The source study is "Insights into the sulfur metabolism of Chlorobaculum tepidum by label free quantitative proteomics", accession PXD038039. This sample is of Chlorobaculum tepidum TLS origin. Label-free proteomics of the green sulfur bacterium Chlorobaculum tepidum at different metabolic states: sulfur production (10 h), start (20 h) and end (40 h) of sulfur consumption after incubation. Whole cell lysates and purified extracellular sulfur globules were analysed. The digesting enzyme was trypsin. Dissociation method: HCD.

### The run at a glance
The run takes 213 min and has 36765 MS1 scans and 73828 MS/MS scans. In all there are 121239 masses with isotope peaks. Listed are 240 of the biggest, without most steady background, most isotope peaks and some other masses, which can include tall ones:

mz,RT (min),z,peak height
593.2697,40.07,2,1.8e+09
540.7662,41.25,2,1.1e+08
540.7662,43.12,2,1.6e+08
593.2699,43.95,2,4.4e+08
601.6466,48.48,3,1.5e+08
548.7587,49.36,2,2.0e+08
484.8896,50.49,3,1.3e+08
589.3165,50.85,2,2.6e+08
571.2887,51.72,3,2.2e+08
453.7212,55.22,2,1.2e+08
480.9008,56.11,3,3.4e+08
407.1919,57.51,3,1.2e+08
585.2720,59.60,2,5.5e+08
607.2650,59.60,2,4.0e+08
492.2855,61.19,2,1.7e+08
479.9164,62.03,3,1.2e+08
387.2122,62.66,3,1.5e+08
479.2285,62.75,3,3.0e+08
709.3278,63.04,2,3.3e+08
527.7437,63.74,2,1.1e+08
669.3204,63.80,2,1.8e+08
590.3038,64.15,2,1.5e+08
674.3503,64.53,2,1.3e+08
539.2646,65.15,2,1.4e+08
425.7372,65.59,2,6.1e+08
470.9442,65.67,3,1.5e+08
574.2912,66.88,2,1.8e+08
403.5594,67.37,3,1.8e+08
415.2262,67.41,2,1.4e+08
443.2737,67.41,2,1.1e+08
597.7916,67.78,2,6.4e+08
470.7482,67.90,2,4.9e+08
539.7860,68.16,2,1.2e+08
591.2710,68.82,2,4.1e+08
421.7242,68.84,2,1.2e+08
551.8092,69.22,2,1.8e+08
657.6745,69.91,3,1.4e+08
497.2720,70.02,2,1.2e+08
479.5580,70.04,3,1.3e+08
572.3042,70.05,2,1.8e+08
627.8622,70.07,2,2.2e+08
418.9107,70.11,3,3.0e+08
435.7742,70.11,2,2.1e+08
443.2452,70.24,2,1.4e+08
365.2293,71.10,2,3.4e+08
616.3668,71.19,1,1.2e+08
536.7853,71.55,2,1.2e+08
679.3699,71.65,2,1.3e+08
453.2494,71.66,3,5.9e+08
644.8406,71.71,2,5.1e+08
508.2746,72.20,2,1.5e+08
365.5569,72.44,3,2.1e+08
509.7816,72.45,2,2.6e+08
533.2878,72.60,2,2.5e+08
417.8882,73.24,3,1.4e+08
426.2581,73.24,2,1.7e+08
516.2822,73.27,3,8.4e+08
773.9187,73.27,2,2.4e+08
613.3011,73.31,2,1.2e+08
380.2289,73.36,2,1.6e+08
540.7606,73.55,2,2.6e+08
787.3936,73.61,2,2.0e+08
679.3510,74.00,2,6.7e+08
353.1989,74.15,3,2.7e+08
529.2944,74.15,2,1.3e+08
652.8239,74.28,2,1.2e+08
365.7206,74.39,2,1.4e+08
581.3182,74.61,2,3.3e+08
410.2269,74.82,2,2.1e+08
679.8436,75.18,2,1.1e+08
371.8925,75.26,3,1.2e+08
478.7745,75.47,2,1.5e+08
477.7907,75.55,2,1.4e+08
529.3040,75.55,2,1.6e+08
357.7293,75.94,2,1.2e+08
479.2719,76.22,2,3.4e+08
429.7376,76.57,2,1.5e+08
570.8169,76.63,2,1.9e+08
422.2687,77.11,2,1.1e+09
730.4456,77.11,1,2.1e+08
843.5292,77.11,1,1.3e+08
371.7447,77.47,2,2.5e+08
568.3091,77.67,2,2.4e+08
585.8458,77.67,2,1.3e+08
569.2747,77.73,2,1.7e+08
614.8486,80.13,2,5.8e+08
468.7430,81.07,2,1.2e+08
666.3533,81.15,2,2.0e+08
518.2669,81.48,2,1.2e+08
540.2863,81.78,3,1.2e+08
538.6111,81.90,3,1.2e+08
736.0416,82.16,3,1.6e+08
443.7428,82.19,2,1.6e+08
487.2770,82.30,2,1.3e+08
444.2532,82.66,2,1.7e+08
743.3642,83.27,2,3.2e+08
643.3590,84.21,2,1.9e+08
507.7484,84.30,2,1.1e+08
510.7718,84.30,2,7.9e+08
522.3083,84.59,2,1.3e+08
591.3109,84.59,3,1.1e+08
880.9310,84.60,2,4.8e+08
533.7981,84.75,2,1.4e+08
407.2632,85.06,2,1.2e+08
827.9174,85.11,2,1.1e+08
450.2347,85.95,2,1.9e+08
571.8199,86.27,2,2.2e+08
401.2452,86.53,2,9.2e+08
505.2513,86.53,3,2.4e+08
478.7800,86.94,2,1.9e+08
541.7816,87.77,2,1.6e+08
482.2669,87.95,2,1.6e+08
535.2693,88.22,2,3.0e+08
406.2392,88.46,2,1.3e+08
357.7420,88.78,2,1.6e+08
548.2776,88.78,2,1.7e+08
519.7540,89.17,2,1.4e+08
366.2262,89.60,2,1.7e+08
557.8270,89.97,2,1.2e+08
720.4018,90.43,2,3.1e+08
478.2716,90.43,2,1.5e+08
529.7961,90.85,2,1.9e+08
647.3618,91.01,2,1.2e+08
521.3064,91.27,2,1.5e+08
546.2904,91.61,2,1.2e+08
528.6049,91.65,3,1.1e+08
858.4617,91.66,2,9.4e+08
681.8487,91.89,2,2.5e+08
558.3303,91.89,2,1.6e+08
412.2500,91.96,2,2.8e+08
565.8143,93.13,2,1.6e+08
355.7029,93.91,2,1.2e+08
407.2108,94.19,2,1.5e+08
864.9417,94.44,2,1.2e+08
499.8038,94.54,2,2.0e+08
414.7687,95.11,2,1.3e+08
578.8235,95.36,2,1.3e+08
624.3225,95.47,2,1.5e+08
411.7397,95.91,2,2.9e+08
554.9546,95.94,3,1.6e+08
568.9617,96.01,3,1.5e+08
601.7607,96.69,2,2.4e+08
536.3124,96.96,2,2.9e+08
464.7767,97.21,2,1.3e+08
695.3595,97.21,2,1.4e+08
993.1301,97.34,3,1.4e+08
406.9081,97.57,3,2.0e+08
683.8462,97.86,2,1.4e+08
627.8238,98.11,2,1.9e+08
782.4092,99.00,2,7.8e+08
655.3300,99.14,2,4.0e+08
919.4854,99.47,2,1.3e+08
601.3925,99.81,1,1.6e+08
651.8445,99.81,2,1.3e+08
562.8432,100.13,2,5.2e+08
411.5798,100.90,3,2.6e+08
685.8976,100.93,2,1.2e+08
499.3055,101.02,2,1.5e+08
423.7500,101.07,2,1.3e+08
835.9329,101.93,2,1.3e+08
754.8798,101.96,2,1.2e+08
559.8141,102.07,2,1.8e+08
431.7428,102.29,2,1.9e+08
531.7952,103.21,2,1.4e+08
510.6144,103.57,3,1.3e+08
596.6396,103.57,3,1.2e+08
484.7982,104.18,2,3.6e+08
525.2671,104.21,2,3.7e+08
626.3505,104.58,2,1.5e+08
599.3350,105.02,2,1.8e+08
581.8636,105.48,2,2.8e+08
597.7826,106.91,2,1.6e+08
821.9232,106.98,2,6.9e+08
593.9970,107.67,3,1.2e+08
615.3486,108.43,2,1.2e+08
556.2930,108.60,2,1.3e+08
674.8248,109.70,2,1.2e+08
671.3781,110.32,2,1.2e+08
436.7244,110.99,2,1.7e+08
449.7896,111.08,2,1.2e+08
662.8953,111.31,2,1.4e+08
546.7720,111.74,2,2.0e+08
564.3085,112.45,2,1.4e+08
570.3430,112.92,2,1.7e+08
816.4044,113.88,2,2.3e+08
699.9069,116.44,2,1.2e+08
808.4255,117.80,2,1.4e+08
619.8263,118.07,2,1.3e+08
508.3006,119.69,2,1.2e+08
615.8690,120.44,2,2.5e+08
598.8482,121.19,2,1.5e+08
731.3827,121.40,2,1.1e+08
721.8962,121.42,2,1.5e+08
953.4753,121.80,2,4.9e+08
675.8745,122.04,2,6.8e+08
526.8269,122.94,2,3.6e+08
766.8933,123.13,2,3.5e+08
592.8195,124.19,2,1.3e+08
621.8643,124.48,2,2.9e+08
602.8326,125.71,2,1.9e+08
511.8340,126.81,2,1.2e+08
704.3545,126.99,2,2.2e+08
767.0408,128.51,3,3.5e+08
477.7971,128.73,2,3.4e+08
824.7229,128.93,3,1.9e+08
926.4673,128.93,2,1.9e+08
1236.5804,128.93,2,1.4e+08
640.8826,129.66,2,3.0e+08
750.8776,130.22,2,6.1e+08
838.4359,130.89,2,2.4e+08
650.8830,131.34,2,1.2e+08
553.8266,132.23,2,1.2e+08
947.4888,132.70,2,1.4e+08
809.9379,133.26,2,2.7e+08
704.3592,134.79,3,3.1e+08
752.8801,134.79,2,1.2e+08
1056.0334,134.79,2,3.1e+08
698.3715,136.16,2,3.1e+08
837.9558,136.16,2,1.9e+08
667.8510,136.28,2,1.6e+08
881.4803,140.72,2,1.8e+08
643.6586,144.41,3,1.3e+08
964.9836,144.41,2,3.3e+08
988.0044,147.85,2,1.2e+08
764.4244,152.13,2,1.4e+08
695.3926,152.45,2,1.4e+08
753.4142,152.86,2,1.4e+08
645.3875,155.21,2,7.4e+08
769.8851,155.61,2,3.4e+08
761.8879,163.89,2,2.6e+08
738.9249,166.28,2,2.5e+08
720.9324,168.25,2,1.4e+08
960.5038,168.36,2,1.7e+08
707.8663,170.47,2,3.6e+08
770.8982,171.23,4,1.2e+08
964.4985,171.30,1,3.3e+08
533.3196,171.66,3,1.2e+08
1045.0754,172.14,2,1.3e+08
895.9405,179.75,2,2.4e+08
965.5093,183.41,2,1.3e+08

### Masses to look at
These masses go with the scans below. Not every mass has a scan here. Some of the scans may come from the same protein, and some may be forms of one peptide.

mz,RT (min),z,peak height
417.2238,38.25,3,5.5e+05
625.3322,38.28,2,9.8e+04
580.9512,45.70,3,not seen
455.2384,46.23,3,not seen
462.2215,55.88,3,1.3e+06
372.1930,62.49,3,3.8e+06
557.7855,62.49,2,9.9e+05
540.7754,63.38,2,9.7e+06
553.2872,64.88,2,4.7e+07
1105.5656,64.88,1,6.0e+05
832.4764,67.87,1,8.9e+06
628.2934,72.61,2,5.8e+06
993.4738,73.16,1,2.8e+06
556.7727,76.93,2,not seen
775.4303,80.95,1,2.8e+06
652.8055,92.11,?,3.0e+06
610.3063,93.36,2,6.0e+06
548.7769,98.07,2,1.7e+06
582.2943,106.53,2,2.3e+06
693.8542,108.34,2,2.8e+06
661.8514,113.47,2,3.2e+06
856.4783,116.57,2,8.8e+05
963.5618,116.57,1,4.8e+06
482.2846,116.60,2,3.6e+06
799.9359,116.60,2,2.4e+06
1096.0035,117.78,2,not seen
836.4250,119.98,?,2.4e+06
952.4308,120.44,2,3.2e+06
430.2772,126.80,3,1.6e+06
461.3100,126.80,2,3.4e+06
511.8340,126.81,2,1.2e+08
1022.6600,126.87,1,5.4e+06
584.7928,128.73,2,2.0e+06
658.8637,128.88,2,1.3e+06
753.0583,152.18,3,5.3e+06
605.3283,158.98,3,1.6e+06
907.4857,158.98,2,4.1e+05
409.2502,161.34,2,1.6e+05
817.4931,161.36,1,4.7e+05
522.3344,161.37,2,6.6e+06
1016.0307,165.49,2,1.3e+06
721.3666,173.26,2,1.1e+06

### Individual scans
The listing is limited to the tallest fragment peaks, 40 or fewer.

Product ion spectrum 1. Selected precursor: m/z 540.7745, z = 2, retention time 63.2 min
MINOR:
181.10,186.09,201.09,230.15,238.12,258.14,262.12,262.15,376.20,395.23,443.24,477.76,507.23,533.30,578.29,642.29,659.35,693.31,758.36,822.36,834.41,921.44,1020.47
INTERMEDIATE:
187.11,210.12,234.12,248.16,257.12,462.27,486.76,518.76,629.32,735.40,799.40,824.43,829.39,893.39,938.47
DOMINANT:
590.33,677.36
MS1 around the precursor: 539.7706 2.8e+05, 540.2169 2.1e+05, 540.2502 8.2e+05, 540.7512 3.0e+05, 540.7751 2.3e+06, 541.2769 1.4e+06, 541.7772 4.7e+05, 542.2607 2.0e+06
Annotated peaks:
ion	m/z
internal AN	186.09
internal NF-28	234.12
b3	257.12
internal NF	262.12
y2	262.15
y4	462.27
y5	533.30
y6	590.33
y7-18	659.35
y7	677.36
y8	824.43
y9-17	921.44
y9	938.47
Match: AANFSGASLSR
Confidence: very high, 99%
Source protein: Pentapeptide repeat family protein (CT1045, Q8KDK2)
Another precursor seems to contribute: SVAEWNAM(+15.99)R (2+), giving b2 187.11, b3 258.14, y4 507.23, y5 693.31, y6 822.36, y7 893.39

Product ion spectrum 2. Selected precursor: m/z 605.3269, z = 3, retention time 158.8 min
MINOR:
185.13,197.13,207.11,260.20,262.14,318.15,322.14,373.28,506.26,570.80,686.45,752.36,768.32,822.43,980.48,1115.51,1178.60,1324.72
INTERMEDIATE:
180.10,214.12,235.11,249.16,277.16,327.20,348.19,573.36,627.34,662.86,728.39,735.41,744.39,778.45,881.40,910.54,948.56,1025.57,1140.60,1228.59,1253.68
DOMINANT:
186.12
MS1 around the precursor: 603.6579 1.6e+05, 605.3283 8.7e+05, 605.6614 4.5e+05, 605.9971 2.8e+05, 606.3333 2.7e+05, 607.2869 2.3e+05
Annotated peaks:
ion	m/z
internal AL	185.13
a2	186.12
internal YA-28	207.11
b2	214.12
internal YA	235.11
internal LY-28	249.16
y2	260.20
internal LY	277.16
b3	327.20
internal LYA	348.19
y3	373.28
y10^2	570.80
y5	573.36
y11^2	627.34
y12^2	662.86
y6	686.45
y13^2	744.39
y8	910.54
y9	1025.57
y10	1140.60
y11	1253.68
y12	1324.72
Match: NVLYALDDSHIAELIK
Confidence: very high, 99%
Source protein: Transcriptional regulator, ArsR family (CT0812, Q8KE78)

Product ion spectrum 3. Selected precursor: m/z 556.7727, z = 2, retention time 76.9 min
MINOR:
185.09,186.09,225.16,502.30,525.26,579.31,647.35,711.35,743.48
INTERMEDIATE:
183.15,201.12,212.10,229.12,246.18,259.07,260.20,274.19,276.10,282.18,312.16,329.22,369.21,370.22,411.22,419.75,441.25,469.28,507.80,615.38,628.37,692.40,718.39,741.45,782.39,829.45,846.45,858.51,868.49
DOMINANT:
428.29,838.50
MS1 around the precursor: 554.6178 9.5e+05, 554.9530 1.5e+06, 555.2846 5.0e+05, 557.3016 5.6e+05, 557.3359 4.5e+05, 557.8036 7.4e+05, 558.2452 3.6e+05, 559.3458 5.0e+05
Annotated peaks:
ion	m/z
b2-18	185.09
y5-64	647.35
y5	711.35
y6-64	718.39
y6	782.39
y7-64	846.45
Match: TTQAFEM(+15.99)LR
Confidence: high, 90%
Source protein: Pentapeptide repeat family protein (CT1045, Q8KDK2)

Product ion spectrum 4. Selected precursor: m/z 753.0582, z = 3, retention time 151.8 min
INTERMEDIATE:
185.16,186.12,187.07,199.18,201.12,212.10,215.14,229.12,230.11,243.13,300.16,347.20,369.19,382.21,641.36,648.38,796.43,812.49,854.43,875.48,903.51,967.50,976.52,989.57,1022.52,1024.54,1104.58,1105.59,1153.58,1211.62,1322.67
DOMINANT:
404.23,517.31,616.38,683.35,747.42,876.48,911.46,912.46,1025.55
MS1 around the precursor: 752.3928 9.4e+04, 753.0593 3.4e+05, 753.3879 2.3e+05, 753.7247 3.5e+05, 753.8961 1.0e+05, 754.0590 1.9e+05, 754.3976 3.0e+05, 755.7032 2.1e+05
Annotated peaks:
ion	m/z
internal EG	187.07
internal SI	201.12
internal TQ-18	212.10
internal LE-28	215.14
internal DL	229.12
internal TQ	230.11
internal LE	243.13
internal LEG	300.16
y3	347.20
b3	369.19
y4	404.23
y5	517.31
y6	616.38
b6	683.35
y7	747.42
b7	796.43
y8	875.48
b8	911.46
b8 13C	912.46
y9	976.52
b9	1024.54
y11	1104.58
y11 13C	1105.59
b10	1153.58
Match: RPDLNSIDLEGATQMVIGTAR
Confidence: very high, 99%
Source protein: Large ribosomal subunit protein uL11 (rplK, Q8KG19)

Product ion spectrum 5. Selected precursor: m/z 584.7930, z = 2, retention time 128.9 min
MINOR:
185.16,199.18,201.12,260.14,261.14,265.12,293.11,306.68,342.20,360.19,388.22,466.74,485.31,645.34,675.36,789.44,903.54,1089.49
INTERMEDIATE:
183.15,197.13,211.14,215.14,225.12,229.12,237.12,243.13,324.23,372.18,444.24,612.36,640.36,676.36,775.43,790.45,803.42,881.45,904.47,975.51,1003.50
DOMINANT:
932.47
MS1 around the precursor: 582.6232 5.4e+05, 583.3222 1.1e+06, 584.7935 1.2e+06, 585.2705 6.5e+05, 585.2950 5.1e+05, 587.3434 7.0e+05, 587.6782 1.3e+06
Annotated peaks: none made
Match: not identified

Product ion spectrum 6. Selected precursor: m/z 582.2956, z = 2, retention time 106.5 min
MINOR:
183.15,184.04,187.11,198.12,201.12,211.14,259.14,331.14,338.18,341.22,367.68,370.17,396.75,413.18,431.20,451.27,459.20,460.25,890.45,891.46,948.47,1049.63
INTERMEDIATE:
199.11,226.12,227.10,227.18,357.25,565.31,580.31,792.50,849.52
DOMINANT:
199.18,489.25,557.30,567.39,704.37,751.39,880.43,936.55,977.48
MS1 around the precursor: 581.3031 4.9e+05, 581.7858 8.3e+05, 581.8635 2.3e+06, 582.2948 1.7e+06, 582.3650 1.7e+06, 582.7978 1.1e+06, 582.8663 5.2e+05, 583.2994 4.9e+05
Annotated peaks:
ion	m/z
b2	187.11
y2	338.18
y5-17^2	367.68
internal PEW	413.18
y3	451.27
y7^2	489.25
y4	565.31
y5	751.39
y6	880.43
y7	977.48
Match: SVPEWNLYR
Confidence: very high, 99%
Source protein: Pentapeptide repeat family protein (CT1045, Q8KDK2)
Another precursor seems to contribute: IISGPQPLPLK (2+), giving b2 227.18, y3 357.25, y5 567.39, y7 792.50, y8 849.52, y9 936.55, y10 1049.63

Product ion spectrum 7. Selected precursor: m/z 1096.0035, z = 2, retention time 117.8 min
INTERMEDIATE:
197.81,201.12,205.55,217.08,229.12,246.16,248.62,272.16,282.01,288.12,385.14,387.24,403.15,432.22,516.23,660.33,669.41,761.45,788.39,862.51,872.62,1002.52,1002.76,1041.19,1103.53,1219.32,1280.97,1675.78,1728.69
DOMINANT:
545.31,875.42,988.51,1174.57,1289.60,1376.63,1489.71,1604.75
Annotated peaks:
ion	m/z
internal LS	201.12
internal SE	217.08
internal DL	229.12
y2	246.16
a3	272.16
internal SEA	288.12
internal SEAD	403.15
y4	432.22
b5	516.23
y5	545.31
y6	660.33
y8	788.39
y9	875.42
y10	988.51
y11	1103.53
y12	1174.57
y13	1289.60
y14	1376.63
y15	1489.71
y16	1604.75
y17	1675.78
Match: ADLSEADLSDADLSGADLGEAR
Confidence: very high, 99%
Source protein: Pentapeptide repeat family protein (CT1045, Q8KDK2)

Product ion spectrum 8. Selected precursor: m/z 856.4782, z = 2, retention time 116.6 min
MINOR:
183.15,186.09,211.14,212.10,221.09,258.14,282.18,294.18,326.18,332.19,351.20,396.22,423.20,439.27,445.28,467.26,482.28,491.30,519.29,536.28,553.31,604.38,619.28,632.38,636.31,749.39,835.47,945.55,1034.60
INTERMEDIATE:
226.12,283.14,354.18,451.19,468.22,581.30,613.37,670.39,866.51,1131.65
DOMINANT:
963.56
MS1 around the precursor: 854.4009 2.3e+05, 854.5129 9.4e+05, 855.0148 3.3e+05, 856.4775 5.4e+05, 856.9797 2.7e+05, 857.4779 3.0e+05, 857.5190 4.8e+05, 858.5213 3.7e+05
Annotated peaks:
ion	m/z
a2	183.15
internal AN	186.09
b2	211.14
internal NP	212.10
internal PAG	226.12
y2-17	258.14
b3	282.18
internal ANP	283.14
internal PPV	294.18
y3	332.19
internal PPVG	351.20
internal ANPA	354.18
b5	396.22
a6	439.27
y4	445.28
b6	467.26
internal PAGGAN	468.22
y10^2	482.28
internal PAPPVG	519.29
a7	553.31
b7	581.30
y6	613.37
y7	670.39
b9	749.39
y9	866.51
y10	963.56
y11	1034.60
y12	1131.65
Match: IPAGGANPAPPVGPALGQK
Confidence: very high, 99%
Source protein: Large ribosomal subunit protein uL11 (rplK, Q8KG19)

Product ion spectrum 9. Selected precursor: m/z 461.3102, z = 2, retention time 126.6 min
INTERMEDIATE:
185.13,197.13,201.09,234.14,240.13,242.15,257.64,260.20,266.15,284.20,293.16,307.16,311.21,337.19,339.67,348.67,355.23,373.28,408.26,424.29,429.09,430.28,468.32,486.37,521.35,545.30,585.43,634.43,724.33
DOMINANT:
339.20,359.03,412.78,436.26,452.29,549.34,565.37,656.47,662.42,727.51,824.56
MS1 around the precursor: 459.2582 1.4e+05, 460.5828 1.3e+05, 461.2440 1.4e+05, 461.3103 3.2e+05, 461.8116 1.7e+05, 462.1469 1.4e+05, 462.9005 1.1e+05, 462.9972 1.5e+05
Annotated peaks:
ion	m/z
internal PAA	240.13
internal AAV	242.15
y2	260.20
b3	266.15
internal AVL	284.20
b4	337.19
internal PAAV	339.20
internal AAVL	355.23
y3	373.28
a5	408.26
y8^2	412.78
b5	436.26
internal PAAVL	452.29
y4	486.37
a6	521.35
b6	549.34
internal PAAVLL	565.37
y5	585.43
a7	634.43
y6	656.47
b7	662.42
y7	727.51
y8	824.56
Match: PPAAVLLLK
Confidence: very high, 99%
Source protein: Large ribosomal subunit protein uL11 (rplK, Q8KG19)

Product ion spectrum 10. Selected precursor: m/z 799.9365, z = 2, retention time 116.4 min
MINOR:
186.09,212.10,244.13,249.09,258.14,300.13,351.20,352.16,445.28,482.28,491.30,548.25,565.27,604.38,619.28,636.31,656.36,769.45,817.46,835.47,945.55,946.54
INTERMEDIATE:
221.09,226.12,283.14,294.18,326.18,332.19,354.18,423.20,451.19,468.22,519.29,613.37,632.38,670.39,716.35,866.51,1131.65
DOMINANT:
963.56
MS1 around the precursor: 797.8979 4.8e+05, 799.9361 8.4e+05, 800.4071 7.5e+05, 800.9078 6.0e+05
Relative to scan 8, the neutral mass is about 113.08 Da lighter. The two peak together, so the shorter may have broken off the longer in the ion source. Recurring here: scan 8's y3, y4, y6, y7, y9, y10, y10^2 and y12. Moved by the same mass: that scan's b5 to 283.14 (b4 here), b6 to 354.18 (b5 here), b7 to 468.22 (b6 here), b9 to 636.31 (b8 here).
Annotated peaks:
ion	m/z
internal AN	186.09
internal NP	212.10
b3	226.12
y2-17	258.14
b4	283.14
internal PPV	294.18
internal GGAN	300.13
a5	326.18
y3	332.19
internal PPVG	351.20
b5	354.18
y4	445.28
b6-17	451.19
b6	468.22
y10^2	482.28
internal PAPPVG	519.29
b7-17	548.25
b7	565.27
y6	613.37
b8-17	619.28
b8	636.31
y7	670.39
y8	769.45
y9	866.51
y10-17	946.54
y10	963.56
y12	1131.65
Match: PAGGANPAPPVGPALGQK
Confidence: very high, 99%
Source protein: Large ribosomal subunit protein uL11 (rplK, Q8KG19)

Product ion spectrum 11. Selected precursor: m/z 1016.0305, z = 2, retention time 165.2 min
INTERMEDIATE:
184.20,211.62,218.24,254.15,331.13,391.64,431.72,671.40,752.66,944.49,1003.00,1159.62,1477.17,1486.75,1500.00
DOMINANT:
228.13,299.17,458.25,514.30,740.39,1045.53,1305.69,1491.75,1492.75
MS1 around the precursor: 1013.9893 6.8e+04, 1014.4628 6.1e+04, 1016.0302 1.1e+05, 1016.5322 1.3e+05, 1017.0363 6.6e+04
Annotated peaks:
ion	m/z
b2	228.13
b3	299.17
y4	514.30
y6	740.39
y8	944.49
y9	1045.53
y11	1305.69
y13	1491.75
Match: LNALQGEFLTGFPEPELR
Confidence: high, 90%
Source protein: Deoxyribodipyrimidine photo-lyase (phr, Q8KF21)

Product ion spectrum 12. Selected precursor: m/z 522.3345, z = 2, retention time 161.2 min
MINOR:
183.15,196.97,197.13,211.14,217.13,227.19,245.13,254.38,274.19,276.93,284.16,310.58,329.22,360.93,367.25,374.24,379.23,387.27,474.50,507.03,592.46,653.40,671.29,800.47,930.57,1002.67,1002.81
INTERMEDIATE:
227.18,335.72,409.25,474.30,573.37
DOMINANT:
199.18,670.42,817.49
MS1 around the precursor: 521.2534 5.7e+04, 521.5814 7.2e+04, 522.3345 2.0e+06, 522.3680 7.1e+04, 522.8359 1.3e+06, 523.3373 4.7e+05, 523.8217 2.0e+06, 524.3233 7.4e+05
Annotated peaks:
ion	m/z
internal PV	197.13
a2	199.18
internal FP-28	217.13
b2	227.18
internal FP	245.13
y2	274.19
internal PVS	284.16
y6^2	335.72
b3	374.24
y3	387.27
y7^2	409.25
y4	474.30
y5	573.37
y6-17	653.40
y6	670.42
y7-17	800.47
y7	817.49
y8	930.57
Match: LLFPVSLVR
Confidence: very high, 99%
Source protein: Pentapeptide repeat family protein (CT1045, Q8KDK2)

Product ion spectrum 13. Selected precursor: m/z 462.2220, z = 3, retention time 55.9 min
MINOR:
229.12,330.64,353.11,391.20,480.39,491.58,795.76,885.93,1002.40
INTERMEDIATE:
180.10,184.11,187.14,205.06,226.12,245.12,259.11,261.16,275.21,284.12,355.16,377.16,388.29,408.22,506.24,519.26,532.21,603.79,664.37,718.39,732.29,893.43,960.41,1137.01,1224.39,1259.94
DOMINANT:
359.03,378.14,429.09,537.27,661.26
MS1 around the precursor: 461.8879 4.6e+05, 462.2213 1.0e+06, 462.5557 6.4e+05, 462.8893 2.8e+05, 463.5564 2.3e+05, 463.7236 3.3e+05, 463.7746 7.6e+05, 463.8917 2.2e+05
Annotated peaks:
ion	m/z
internal VE	229.12
y2	261.16
internal PGE	284.12
b6-18^2	330.64
internal PGEA	355.16
b3-18	377.16
b3-17	378.14
y3-17	391.20
y3	408.22
y4-18	519.26
b5-17	532.21
y4	537.27
b6-17	661.26
b7-17	732.29
y8	893.43
b9-17	960.41
Match: QEHPGEAVEFNK
Confidence: high, 90%
Source protein: Pentapeptide repeat family protein (CT1045, Q8KDK2)

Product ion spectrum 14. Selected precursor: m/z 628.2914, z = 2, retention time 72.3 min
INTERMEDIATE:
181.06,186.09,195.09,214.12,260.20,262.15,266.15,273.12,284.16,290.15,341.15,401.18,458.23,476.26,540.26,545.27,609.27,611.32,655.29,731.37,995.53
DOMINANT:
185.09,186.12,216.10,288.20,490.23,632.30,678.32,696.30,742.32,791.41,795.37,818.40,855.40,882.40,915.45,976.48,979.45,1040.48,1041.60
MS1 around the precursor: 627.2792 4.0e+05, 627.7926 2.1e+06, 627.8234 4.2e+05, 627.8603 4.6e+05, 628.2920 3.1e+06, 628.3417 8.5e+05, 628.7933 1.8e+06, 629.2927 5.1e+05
Annotated peaks:
ion	m/z
b2	216.10
b3	273.12
b4	401.18
y4-64	476.26
y4	540.26
y5	655.29
y6-64	678.32
y6	742.32
y7-64	791.41
y7	855.40
y9-64	976.48
y9	1040.48
Match: SQGQLSDAFM(+15.99)R
Confidence: very high, 99%
Source protein: Pentapeptide repeat family protein (CT1045, Q8KDK2)
Another precursor seems to contribute: AGFPSVSAM(+15.99)ESR (2+), giving y2 262.15, y5 609.27, y6 696.30, y7 795.37, y8 882.40, y9 979.45

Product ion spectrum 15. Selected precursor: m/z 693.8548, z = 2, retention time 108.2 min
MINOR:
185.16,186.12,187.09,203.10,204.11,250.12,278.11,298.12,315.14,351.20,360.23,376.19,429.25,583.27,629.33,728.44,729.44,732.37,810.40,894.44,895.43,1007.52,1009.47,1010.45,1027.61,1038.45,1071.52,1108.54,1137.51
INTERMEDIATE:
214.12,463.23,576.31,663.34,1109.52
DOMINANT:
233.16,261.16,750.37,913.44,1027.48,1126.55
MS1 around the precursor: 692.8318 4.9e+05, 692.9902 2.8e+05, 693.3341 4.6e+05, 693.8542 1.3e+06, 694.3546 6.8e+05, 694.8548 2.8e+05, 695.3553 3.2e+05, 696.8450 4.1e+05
Annotated peaks:
ion	m/z
internal VN-28	186.12
internal VN	214.12
a2	233.16
internal NY-28	250.12
b2	261.16
internal NY	278.11
b3	360.23
y4	376.19
y5	463.23
y6	576.31
y7	663.34
y8-18	732.37
y8	750.37
y9-18	895.43
y9	913.44
y10-18	1009.47
y10-17	1010.45
y10	1027.48
y11-18	1108.54
y11-17	1109.52
y11	1126.55
Match: FIVNYSSLSGSGR
Confidence: very high, 99%
Source protein: Probable GTP-binding protein EngB (engB, Q8KAK5)

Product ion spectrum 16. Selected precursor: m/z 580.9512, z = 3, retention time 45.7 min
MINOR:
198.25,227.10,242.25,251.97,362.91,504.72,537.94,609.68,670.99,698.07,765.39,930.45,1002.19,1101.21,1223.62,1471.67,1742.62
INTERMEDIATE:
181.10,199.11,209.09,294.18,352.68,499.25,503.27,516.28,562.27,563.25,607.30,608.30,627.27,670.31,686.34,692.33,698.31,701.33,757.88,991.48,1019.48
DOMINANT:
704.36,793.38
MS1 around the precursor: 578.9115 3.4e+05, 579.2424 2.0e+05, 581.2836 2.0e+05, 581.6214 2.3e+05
Annotated peaks:
ion	m/z
a2	199.11
b2-18	209.09
b2	227.10
y7^2	352.68
y15^3	537.94
y6	607.30
y11^2	608.30
y7-18	686.34
y13-18^2	692.33
y13^2	701.33
y7	704.36
y14^2	757.88
b7-18	793.38
y9	930.45
b9-18	1019.48
Match: EPIADREPEPGSQTSK
Confidence: high, 90%
Source protein: Pentapeptide repeat family protein (CT1045, Q8KDK2)

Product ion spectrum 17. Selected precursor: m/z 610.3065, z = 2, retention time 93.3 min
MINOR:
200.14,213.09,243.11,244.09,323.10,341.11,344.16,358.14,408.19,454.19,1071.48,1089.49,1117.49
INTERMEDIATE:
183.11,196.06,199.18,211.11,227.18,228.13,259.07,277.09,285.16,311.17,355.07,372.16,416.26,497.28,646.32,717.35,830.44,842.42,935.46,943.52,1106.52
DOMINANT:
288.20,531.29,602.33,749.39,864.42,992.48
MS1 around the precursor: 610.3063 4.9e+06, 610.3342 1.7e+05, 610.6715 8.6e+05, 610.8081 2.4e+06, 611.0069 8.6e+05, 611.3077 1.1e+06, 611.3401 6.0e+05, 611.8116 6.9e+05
Annotated peaks:
ion	m/z
a2	200.14
b2-17	211.11
b2	228.13
internal NGA	243.11
internal GAD	244.09
b3	285.16
y2	288.20
internal NGAD	358.14
b5-17	454.19
y5	531.29
y6	602.33
y7	749.39
y8	864.42
y9	935.46
y10	992.48
y11-17	1089.49
y11	1106.52
Match: LNGADFAGADLR
Confidence: very high, 99%
Source protein: Pentapeptide repeat family protein (CT1045, Q8KDK2)

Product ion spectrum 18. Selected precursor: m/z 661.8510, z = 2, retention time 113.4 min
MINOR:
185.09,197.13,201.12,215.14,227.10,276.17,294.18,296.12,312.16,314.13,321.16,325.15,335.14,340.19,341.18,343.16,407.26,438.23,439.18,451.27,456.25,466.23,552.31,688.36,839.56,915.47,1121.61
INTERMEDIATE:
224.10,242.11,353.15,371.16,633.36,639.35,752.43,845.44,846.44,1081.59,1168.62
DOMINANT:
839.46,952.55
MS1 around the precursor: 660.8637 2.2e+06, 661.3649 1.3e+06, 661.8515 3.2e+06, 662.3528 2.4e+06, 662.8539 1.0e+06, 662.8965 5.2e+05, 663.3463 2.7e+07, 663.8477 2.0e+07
Annotated peaks:
ion	m/z
internal PS	185.09
internal TL-18	197.13
internal IS	201.12
internal TL	215.14
b3-18	224.10
b3	242.11
internal PSE-18	296.12
internal PSE	314.13
y2-17	321.16
a4	343.16
b4-18	353.15
b4	371.16
y3	451.27
b5-18	466.23
y4	552.31
y5	639.35
y6	752.43
y7	839.46
y8	952.55
y9	1081.59
y10	1168.62
Match: GPSEISISTLYR
Confidence: very high, 99%
Source protein: Pentapeptide repeat family protein (CT1045, Q8KDK2)

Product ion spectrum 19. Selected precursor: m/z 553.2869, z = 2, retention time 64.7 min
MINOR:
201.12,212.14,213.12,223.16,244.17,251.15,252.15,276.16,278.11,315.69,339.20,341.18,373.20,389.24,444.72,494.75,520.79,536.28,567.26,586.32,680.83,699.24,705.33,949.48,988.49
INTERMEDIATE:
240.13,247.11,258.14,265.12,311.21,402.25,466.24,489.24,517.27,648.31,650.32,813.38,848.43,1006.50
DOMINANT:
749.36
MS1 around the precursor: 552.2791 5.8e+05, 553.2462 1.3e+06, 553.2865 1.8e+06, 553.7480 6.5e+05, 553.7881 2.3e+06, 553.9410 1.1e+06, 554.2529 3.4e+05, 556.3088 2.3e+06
Annotated peaks:
ion	m/z
internal TV	201.12
b3-18	240.13
b3	258.14
b4-18	339.20
y3	402.25
y8-18^2	466.24
y9-18^2	494.75
y4	517.27
y5	648.31
y6	749.36
y7	848.43
y8	949.48
y9-18	988.49
y9	1006.50
Match: VGTVTMDQVR
Confidence: very high, 99%
Source protein: Large ribosomal subunit protein uL11 (rplK, Q8KG19)
Another precursor seems to contribute: EYYNM(+15.99)LEK (2+), giving y2 276.16, y3 389.24, y4 536.28, y5 650.32, y6 813.38

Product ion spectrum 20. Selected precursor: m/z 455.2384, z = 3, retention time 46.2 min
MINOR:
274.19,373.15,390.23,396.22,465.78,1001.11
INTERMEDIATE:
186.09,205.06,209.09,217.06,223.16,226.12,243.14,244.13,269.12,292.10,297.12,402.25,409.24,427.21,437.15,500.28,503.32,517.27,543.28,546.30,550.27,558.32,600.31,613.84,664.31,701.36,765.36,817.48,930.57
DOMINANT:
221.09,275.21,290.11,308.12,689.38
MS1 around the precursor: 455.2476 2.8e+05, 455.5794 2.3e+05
Annotated peaks:
ion	m/z
b2-17	226.12
b2	243.14
y2	274.19
y3	402.25
b5	500.28
y4	517.27
y5-64	600.31
y5	664.31
y6-64	701.36
y6	765.36
Match: NKVGTVTM(+15.99)DQVR
Confidence: very high, 99%
Source protein: Large ribosomal subunit protein uL11 (rplK, Q8KG19)
Another precursor seems to contribute: M(+15.99)TGQLKGELDKK (3+), giving y2 275.21, y3 390.23, y4 503.32, y6 689.38, y7 817.48, y8 930.57

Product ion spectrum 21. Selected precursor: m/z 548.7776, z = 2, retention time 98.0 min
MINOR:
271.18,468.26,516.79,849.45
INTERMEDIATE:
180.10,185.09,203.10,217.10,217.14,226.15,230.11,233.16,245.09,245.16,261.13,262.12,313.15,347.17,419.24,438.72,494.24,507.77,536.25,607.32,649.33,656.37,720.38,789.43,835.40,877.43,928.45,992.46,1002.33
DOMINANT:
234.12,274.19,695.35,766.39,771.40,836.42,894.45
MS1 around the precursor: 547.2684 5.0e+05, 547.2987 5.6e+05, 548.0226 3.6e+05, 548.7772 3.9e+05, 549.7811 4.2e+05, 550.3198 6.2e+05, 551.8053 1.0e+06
Annotated peaks:
ion	m/z
b2-18	185.09
b2	203.10
y2-17	271.18
b3-18	313.15
y3	419.24
y7-18^2	438.72
y5	695.35
y6	766.39
y7-17	877.43
y7	894.45
Match: TTQAFEMLR
Confidence: very high, 99%
Source protein: Pentapeptide repeat family protein (CT1045, Q8KDK2)

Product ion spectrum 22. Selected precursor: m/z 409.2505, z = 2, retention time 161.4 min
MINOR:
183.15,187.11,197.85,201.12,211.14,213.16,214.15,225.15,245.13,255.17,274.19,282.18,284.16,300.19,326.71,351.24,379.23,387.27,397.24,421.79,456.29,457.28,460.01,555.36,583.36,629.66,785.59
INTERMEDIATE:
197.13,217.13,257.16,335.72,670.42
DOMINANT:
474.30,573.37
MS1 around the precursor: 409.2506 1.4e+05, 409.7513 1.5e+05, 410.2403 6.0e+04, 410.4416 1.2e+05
Compared with scan 12, this peptide measures about 226.17 Da lighter. Recurring here: that scan's y2, y3, y4, y5, y6 and y6^2.
Annotated peaks:
ion	m/z
internal VS	187.11
internal PV	197.13
internal SL	201.12
internal LV	213.16
a2	217.13
b2	245.13
y2-17	257.16
y2	274.19
internal VSL-18	282.18
internal PVS	284.16
internal VSL	300.19
y6-18^2	326.71
y6^2	335.72
y3	387.27
internal PVSL	397.24
y4-18	456.29
y4-17	457.28
y4	474.30
y5-18	555.36
y5	573.37
y6	670.42
Match: FPVSLVR
Confidence: very high, 99%
Source protein: Pentapeptide repeat family protein (CT1045, Q8KDK2)

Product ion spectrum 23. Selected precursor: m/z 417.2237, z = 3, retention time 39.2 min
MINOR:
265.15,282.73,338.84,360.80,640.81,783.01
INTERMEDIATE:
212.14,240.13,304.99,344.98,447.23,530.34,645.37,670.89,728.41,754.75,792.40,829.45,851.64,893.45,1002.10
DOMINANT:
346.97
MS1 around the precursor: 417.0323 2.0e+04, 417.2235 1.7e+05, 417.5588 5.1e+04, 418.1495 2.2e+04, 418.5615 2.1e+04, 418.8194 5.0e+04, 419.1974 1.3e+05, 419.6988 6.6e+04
Annotated peaks:
ion	m/z
b3-18	240.13
y7^2	447.23
y4	530.34
y5	645.37
y6-64	728.41
y6	792.40
y7-64	829.45
y7	893.45
Match: VGTVTM(+15.99)DQVRK
Confidence: high, 90%
Source protein: Large ribosomal subunit protein uL11 (rplK, Q8KG19)

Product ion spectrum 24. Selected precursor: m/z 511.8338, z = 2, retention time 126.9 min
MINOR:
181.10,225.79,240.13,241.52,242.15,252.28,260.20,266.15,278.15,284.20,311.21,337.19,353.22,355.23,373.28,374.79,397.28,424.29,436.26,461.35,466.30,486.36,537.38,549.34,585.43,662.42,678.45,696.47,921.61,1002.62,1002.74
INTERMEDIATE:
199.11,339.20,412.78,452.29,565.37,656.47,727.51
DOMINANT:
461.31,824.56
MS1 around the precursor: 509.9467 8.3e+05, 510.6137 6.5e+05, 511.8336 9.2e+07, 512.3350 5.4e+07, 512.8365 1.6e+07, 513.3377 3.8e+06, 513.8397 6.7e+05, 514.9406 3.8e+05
Against scan 9, this peptide measures about 101.05 Da heavier. The two peak together, so the shorter may have broken off the longer in the ion source. The peaks in common include scan 9's y2, y3, y4, y5, y6, y7, y8 and y8^2.
Annotated peaks:
ion	m/z
b2-18	181.10
b2	199.11
internal PAA	240.13
internal AAV	242.15
y2	260.20
internal PPA	266.15
b3-18	278.15
internal AVL	284.20
internal PPAA	337.19
internal PAAV	339.20
internal AAVL	355.23
y3	373.28
internal AVLL	397.28
y8^2	412.78
internal PPAAV	436.26
internal PAAVL	452.29
y9^2	461.31
y4	486.36
internal PPAAVL	549.34
internal PAAVLL	565.37
y5	585.43
y6	656.47
y7	727.51
y8	824.56
y9	921.61
Match: TPPAAVLLLK
Confidence: very high, 99%
Source protein: Large ribosomal subunit protein uL11 (rplK, Q8KG19)

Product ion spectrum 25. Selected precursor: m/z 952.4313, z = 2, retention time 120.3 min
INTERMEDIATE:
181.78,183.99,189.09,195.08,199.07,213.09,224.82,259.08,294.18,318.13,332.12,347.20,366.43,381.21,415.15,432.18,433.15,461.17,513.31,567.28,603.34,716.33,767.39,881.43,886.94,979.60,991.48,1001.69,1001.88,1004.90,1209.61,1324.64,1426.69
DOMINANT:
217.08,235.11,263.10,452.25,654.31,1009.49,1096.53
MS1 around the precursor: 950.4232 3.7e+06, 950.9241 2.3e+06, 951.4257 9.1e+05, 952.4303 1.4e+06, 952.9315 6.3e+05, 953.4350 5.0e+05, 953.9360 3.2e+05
Annotated peaks:
ion	m/z
internal SE-28	189.09
internal SE-18	199.07
internal SE	217.08
a2	235.11
b2	263.10
y2	294.18
internal SET	318.13
b3-18	332.12
y3	381.21
internal SETD	433.15
y4	452.25
b4-18	461.17
y5	567.28
y6	654.31
y7	767.39
y8	881.43
y10-18	991.48
y10	1009.49
y11	1096.53
y12	1209.61
y13	1324.64
Match: DFSETDLSGANLSDASFK
Confidence: very high, 99%
Source protein: Pentapeptide repeat family protein (CT1045, Q8KDK2)

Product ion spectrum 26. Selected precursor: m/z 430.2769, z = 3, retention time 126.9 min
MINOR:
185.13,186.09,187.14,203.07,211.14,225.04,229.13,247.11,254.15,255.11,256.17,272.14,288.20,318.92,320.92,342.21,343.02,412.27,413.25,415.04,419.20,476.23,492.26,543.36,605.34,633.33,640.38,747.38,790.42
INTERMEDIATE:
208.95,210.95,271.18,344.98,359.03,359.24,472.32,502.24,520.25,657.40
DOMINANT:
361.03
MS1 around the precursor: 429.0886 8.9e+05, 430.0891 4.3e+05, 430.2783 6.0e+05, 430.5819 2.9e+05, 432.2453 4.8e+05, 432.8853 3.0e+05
Annotated peaks: none made
Match: no reliable match

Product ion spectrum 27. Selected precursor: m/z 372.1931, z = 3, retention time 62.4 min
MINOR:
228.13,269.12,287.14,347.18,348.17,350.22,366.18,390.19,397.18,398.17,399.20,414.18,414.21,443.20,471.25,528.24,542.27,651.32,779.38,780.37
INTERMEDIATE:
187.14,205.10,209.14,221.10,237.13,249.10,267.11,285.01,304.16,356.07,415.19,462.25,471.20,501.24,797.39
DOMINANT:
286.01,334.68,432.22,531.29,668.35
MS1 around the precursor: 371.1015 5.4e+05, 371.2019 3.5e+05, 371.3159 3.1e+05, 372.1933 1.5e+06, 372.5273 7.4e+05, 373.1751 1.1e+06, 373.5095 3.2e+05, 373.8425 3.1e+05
Annotated peaks:
ion	m/z
internal GF	205.10
internal HV-28	209.14
internal VQ	228.13
internal HV	237.13
internal EH-18	249.10
internal EH	267.11
y2-17	287.14
y2	304.16
y5^2	334.68
internal EHV-18	348.17
internal EHV	366.18
y6-18^2	390.19
y6^2	399.20
internal FEH	414.18
y3-18	414.21
y3-17	415.19
y3	432.22
internal GFEH	471.20
y8^2	501.24
y4	531.29
y5-17	651.32
y5	668.35
y6-18	779.38
y6	797.39
Match: IGFEHVQER
Confidence: very high, 99%
Source protein: Transcriptional regulator, ArsR family (CT0812, Q8KE78)

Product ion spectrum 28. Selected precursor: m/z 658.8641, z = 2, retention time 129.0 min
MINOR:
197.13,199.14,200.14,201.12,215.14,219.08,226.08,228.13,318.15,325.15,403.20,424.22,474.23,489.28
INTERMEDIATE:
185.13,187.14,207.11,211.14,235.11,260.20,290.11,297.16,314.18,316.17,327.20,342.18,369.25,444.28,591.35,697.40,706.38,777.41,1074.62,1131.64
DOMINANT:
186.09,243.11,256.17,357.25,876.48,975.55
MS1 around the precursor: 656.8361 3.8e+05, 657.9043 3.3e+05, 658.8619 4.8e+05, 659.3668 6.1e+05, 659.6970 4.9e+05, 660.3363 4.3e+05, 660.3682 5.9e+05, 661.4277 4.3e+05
Annotated peaks:
ion	m/z
b2	186.09
internal VV	199.14
internal FS-28	207.11
internal PL	211.14
b3-17	226.08
internal AGV	228.13
internal FS	235.11
b3	243.11
internal GVV	256.17
y2	260.20
a4	314.18
b4-17	325.15
internal AGVV	327.20
b4	342.18
y3	357.25
internal VVVA	369.25
b5-17	424.22
y4	444.28
y5	591.35
y6	706.38
y7	777.41
y8	876.48
y9	975.55
y10	1074.62
y11	1131.64
Match: NAGVVVADFSPLK
Confidence: very high, 99%
Source protein: Deoxyribodipyrimidine photo-lyase (phr, Q8KF21)

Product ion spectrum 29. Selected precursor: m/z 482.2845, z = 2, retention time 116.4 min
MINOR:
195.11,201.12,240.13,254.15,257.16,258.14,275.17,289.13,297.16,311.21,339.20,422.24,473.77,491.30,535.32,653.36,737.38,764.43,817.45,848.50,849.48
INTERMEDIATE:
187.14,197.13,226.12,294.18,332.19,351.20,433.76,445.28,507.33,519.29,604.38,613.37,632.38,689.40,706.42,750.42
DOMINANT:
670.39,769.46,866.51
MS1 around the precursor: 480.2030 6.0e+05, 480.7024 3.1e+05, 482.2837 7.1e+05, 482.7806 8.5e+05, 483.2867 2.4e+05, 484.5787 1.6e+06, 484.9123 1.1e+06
Against scan 10, the neutral mass is about 635.30 Da lighter. The two peak together, so the shorter may have broken off the longer in the ion source. Recurring here: scan 10's y3, y4, y6, y7, y8 and y9.
Annotated peaks:
ion	m/z
b2	195.11
internal PV	197.13
internal GPA	226.12
internal PVG	254.15
y2-18	257.16
y2-17	258.14
y2	275.17
b3	294.18
y3	332.19
internal GPAL	339.20
b4	351.20
internal PVGPA	422.24
y9^2	433.76
y4	445.28
prec-17^2	473.77
a6	491.30
b6	519.29
internal PVGPAL	535.32
a7	604.38
y6	613.37
b7	632.38
y7-17	653.36
y7	670.39
b8	689.40
y8	769.46
b9	817.45
y9-17	849.48
y9	866.51
Match: PPVGPALGQK
Confidence: very high, 99%
Source protein: Large ribosomal subunit protein uL11 (rplK, Q8KG19)

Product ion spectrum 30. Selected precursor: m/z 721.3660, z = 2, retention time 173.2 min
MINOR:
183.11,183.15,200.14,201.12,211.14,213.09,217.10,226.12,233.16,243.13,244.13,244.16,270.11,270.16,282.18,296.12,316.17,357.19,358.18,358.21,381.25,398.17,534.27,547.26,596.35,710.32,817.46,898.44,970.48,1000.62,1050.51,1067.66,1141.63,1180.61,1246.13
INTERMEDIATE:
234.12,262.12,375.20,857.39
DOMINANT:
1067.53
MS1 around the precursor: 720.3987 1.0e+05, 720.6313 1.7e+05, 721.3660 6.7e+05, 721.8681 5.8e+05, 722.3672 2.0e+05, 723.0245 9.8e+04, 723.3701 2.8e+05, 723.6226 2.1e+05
Annotated peaks:
ion	m/z
internal IP-28	183.15
internal IP	211.14
a2	234.12
b2	262.12
b3-18	357.19
b3-17	358.18
internal FIP	358.21
b3	375.20
y8^2	534.27
y4	547.26
y5	710.32
y6	857.39
y7	970.48
y8-17	1050.51
y8	1067.53
y9	1180.61
Match: NFIPLFYGWER
Confidence: very high, 99%
Source protein: Pentapeptide repeat family protein (CT1045, Q8KDK2)

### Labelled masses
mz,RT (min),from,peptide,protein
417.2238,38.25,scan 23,VGTVTM(+15.99)DQVRK,rplK
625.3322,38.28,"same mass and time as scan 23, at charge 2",VGTVTM(+15.99)DQVRK,rplK
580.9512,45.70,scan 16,EPIADREPEPGSQTSK,Pentapeptide repeat family protein (Q8KDK2)
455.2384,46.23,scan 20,NKVGTVTM(+15.99)DQVR,rplK
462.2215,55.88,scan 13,QEHPGEAVEFNK,Pentapeptide repeat family protein (Q8KDK2)
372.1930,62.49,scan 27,IGFEHVQER,"Transcriptional regulator, ArsR family (Q8KE78)"
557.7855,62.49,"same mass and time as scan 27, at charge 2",IGFEHVQER,"Transcriptional regulator, ArsR family (Q8KE78)"
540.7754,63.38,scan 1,AANFSGASLSR,Pentapeptide repeat family protein (Q8KDK2)
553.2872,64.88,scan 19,VGTVTMDQVR,rplK
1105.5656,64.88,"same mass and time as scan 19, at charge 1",VGTVTMDQVR,rplK
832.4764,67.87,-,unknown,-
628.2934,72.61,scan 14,SQGQLSDAFM(+15.99)R,Pentapeptide repeat family protein (Q8KDK2)
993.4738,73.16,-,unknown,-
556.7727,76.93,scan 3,TTQAFEM(+15.99)LR,Pentapeptide repeat family protein (Q8KDK2)
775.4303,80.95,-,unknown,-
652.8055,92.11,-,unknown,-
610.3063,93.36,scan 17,LNGADFAGADLR,Pentapeptide repeat family protein (Q8KDK2)
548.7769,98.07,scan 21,TTQAFEMLR,Pentapeptide repeat family protein (Q8KDK2)
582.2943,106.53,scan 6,SVPEWNLYR,Pentapeptide repeat family protein (Q8KDK2)
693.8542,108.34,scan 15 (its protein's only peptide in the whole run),FIVNYSSLSGSGR,engB (rests on one peptide)
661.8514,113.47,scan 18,GPSEISISTLYR,Pentapeptide repeat family protein (Q8KDK2)
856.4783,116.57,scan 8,IPAGGANPAPPVGPALGQK,rplK
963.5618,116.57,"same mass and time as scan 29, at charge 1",PPVGPALGQK,rplK
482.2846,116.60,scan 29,PPVGPALGQK,rplK
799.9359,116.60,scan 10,PAGGANPAPPVGPALGQK,rplK
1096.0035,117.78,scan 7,ADLSEADLSDADLSGADLGEAR,Pentapeptide repeat family protein (Q8KDK2)
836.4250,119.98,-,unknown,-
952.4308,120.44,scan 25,DFSETDLSGANLSDASFK,Pentapeptide repeat family protein (Q8KDK2)
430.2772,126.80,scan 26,unknown,-
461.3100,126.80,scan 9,PPAAVLLLK,rplK
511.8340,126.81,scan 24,TPPAAVLLLK,rplK
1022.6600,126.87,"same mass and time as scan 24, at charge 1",TPPAAVLLLK,rplK
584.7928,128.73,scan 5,unknown,-
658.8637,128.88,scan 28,NAGVVVADFSPLK,phr
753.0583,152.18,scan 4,RPDLNSIDLEGATQMVIGTAR,rplK
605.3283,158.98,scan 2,NVLYALDDSHIAELIK,"Transcriptional regulator, ArsR family (Q8KE78)"
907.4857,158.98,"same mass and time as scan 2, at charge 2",NVLYALDDSHIAELIK,"Transcriptional regulator, ArsR family (Q8KE78)"
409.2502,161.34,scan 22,FPVSLVR,Pentapeptide repeat family protein (Q8KDK2)
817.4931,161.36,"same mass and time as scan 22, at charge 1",FPVSLVR,Pentapeptide repeat family protein (Q8KDK2)
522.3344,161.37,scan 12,LLFPVSLVR,Pentapeptide repeat family protein (Q8KDK2)
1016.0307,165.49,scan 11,LNALQGEFLTGFPEPELR,phr
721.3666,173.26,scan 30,NFIPLFYGWER,Pentapeptide repeat family protein (Q8KDK2)

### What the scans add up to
- Scans 1, 3, 6, 7, 12, 13, 14, 16, 17, 18, 21, 22, 25 and 30: 13 peptides of Pentapeptide repeat family protein (CT1045, Q8KDK2). These scans cover residues 5-29, 31-51, 53-81, 89-100, 232-253, 347-369, 479-487 and 512-522 of its 549 residues.
- Scans 2 and 27: 2 peptides of Transcriptional regulator, ArsR family (CT0812, Q8KE78). These scans cover residues 99-123 of its 123 residues.
- Scans 4, 8, 9, 10, 19, 20, 23, 24 and 29: 9 peptides of Large ribosomal subunit protein uL11 (rplK, Q8KG19). These scans cover residues 13-31, 72-81, 95-107 and 113-133 of its 141 residues.
- Scans 11 and 28: 2 peptides of Deoxyribodipyrimidine photo-lyase (phr, Q8KF21). These scans cover residues 113-125 and 171-188 of its 459 residues.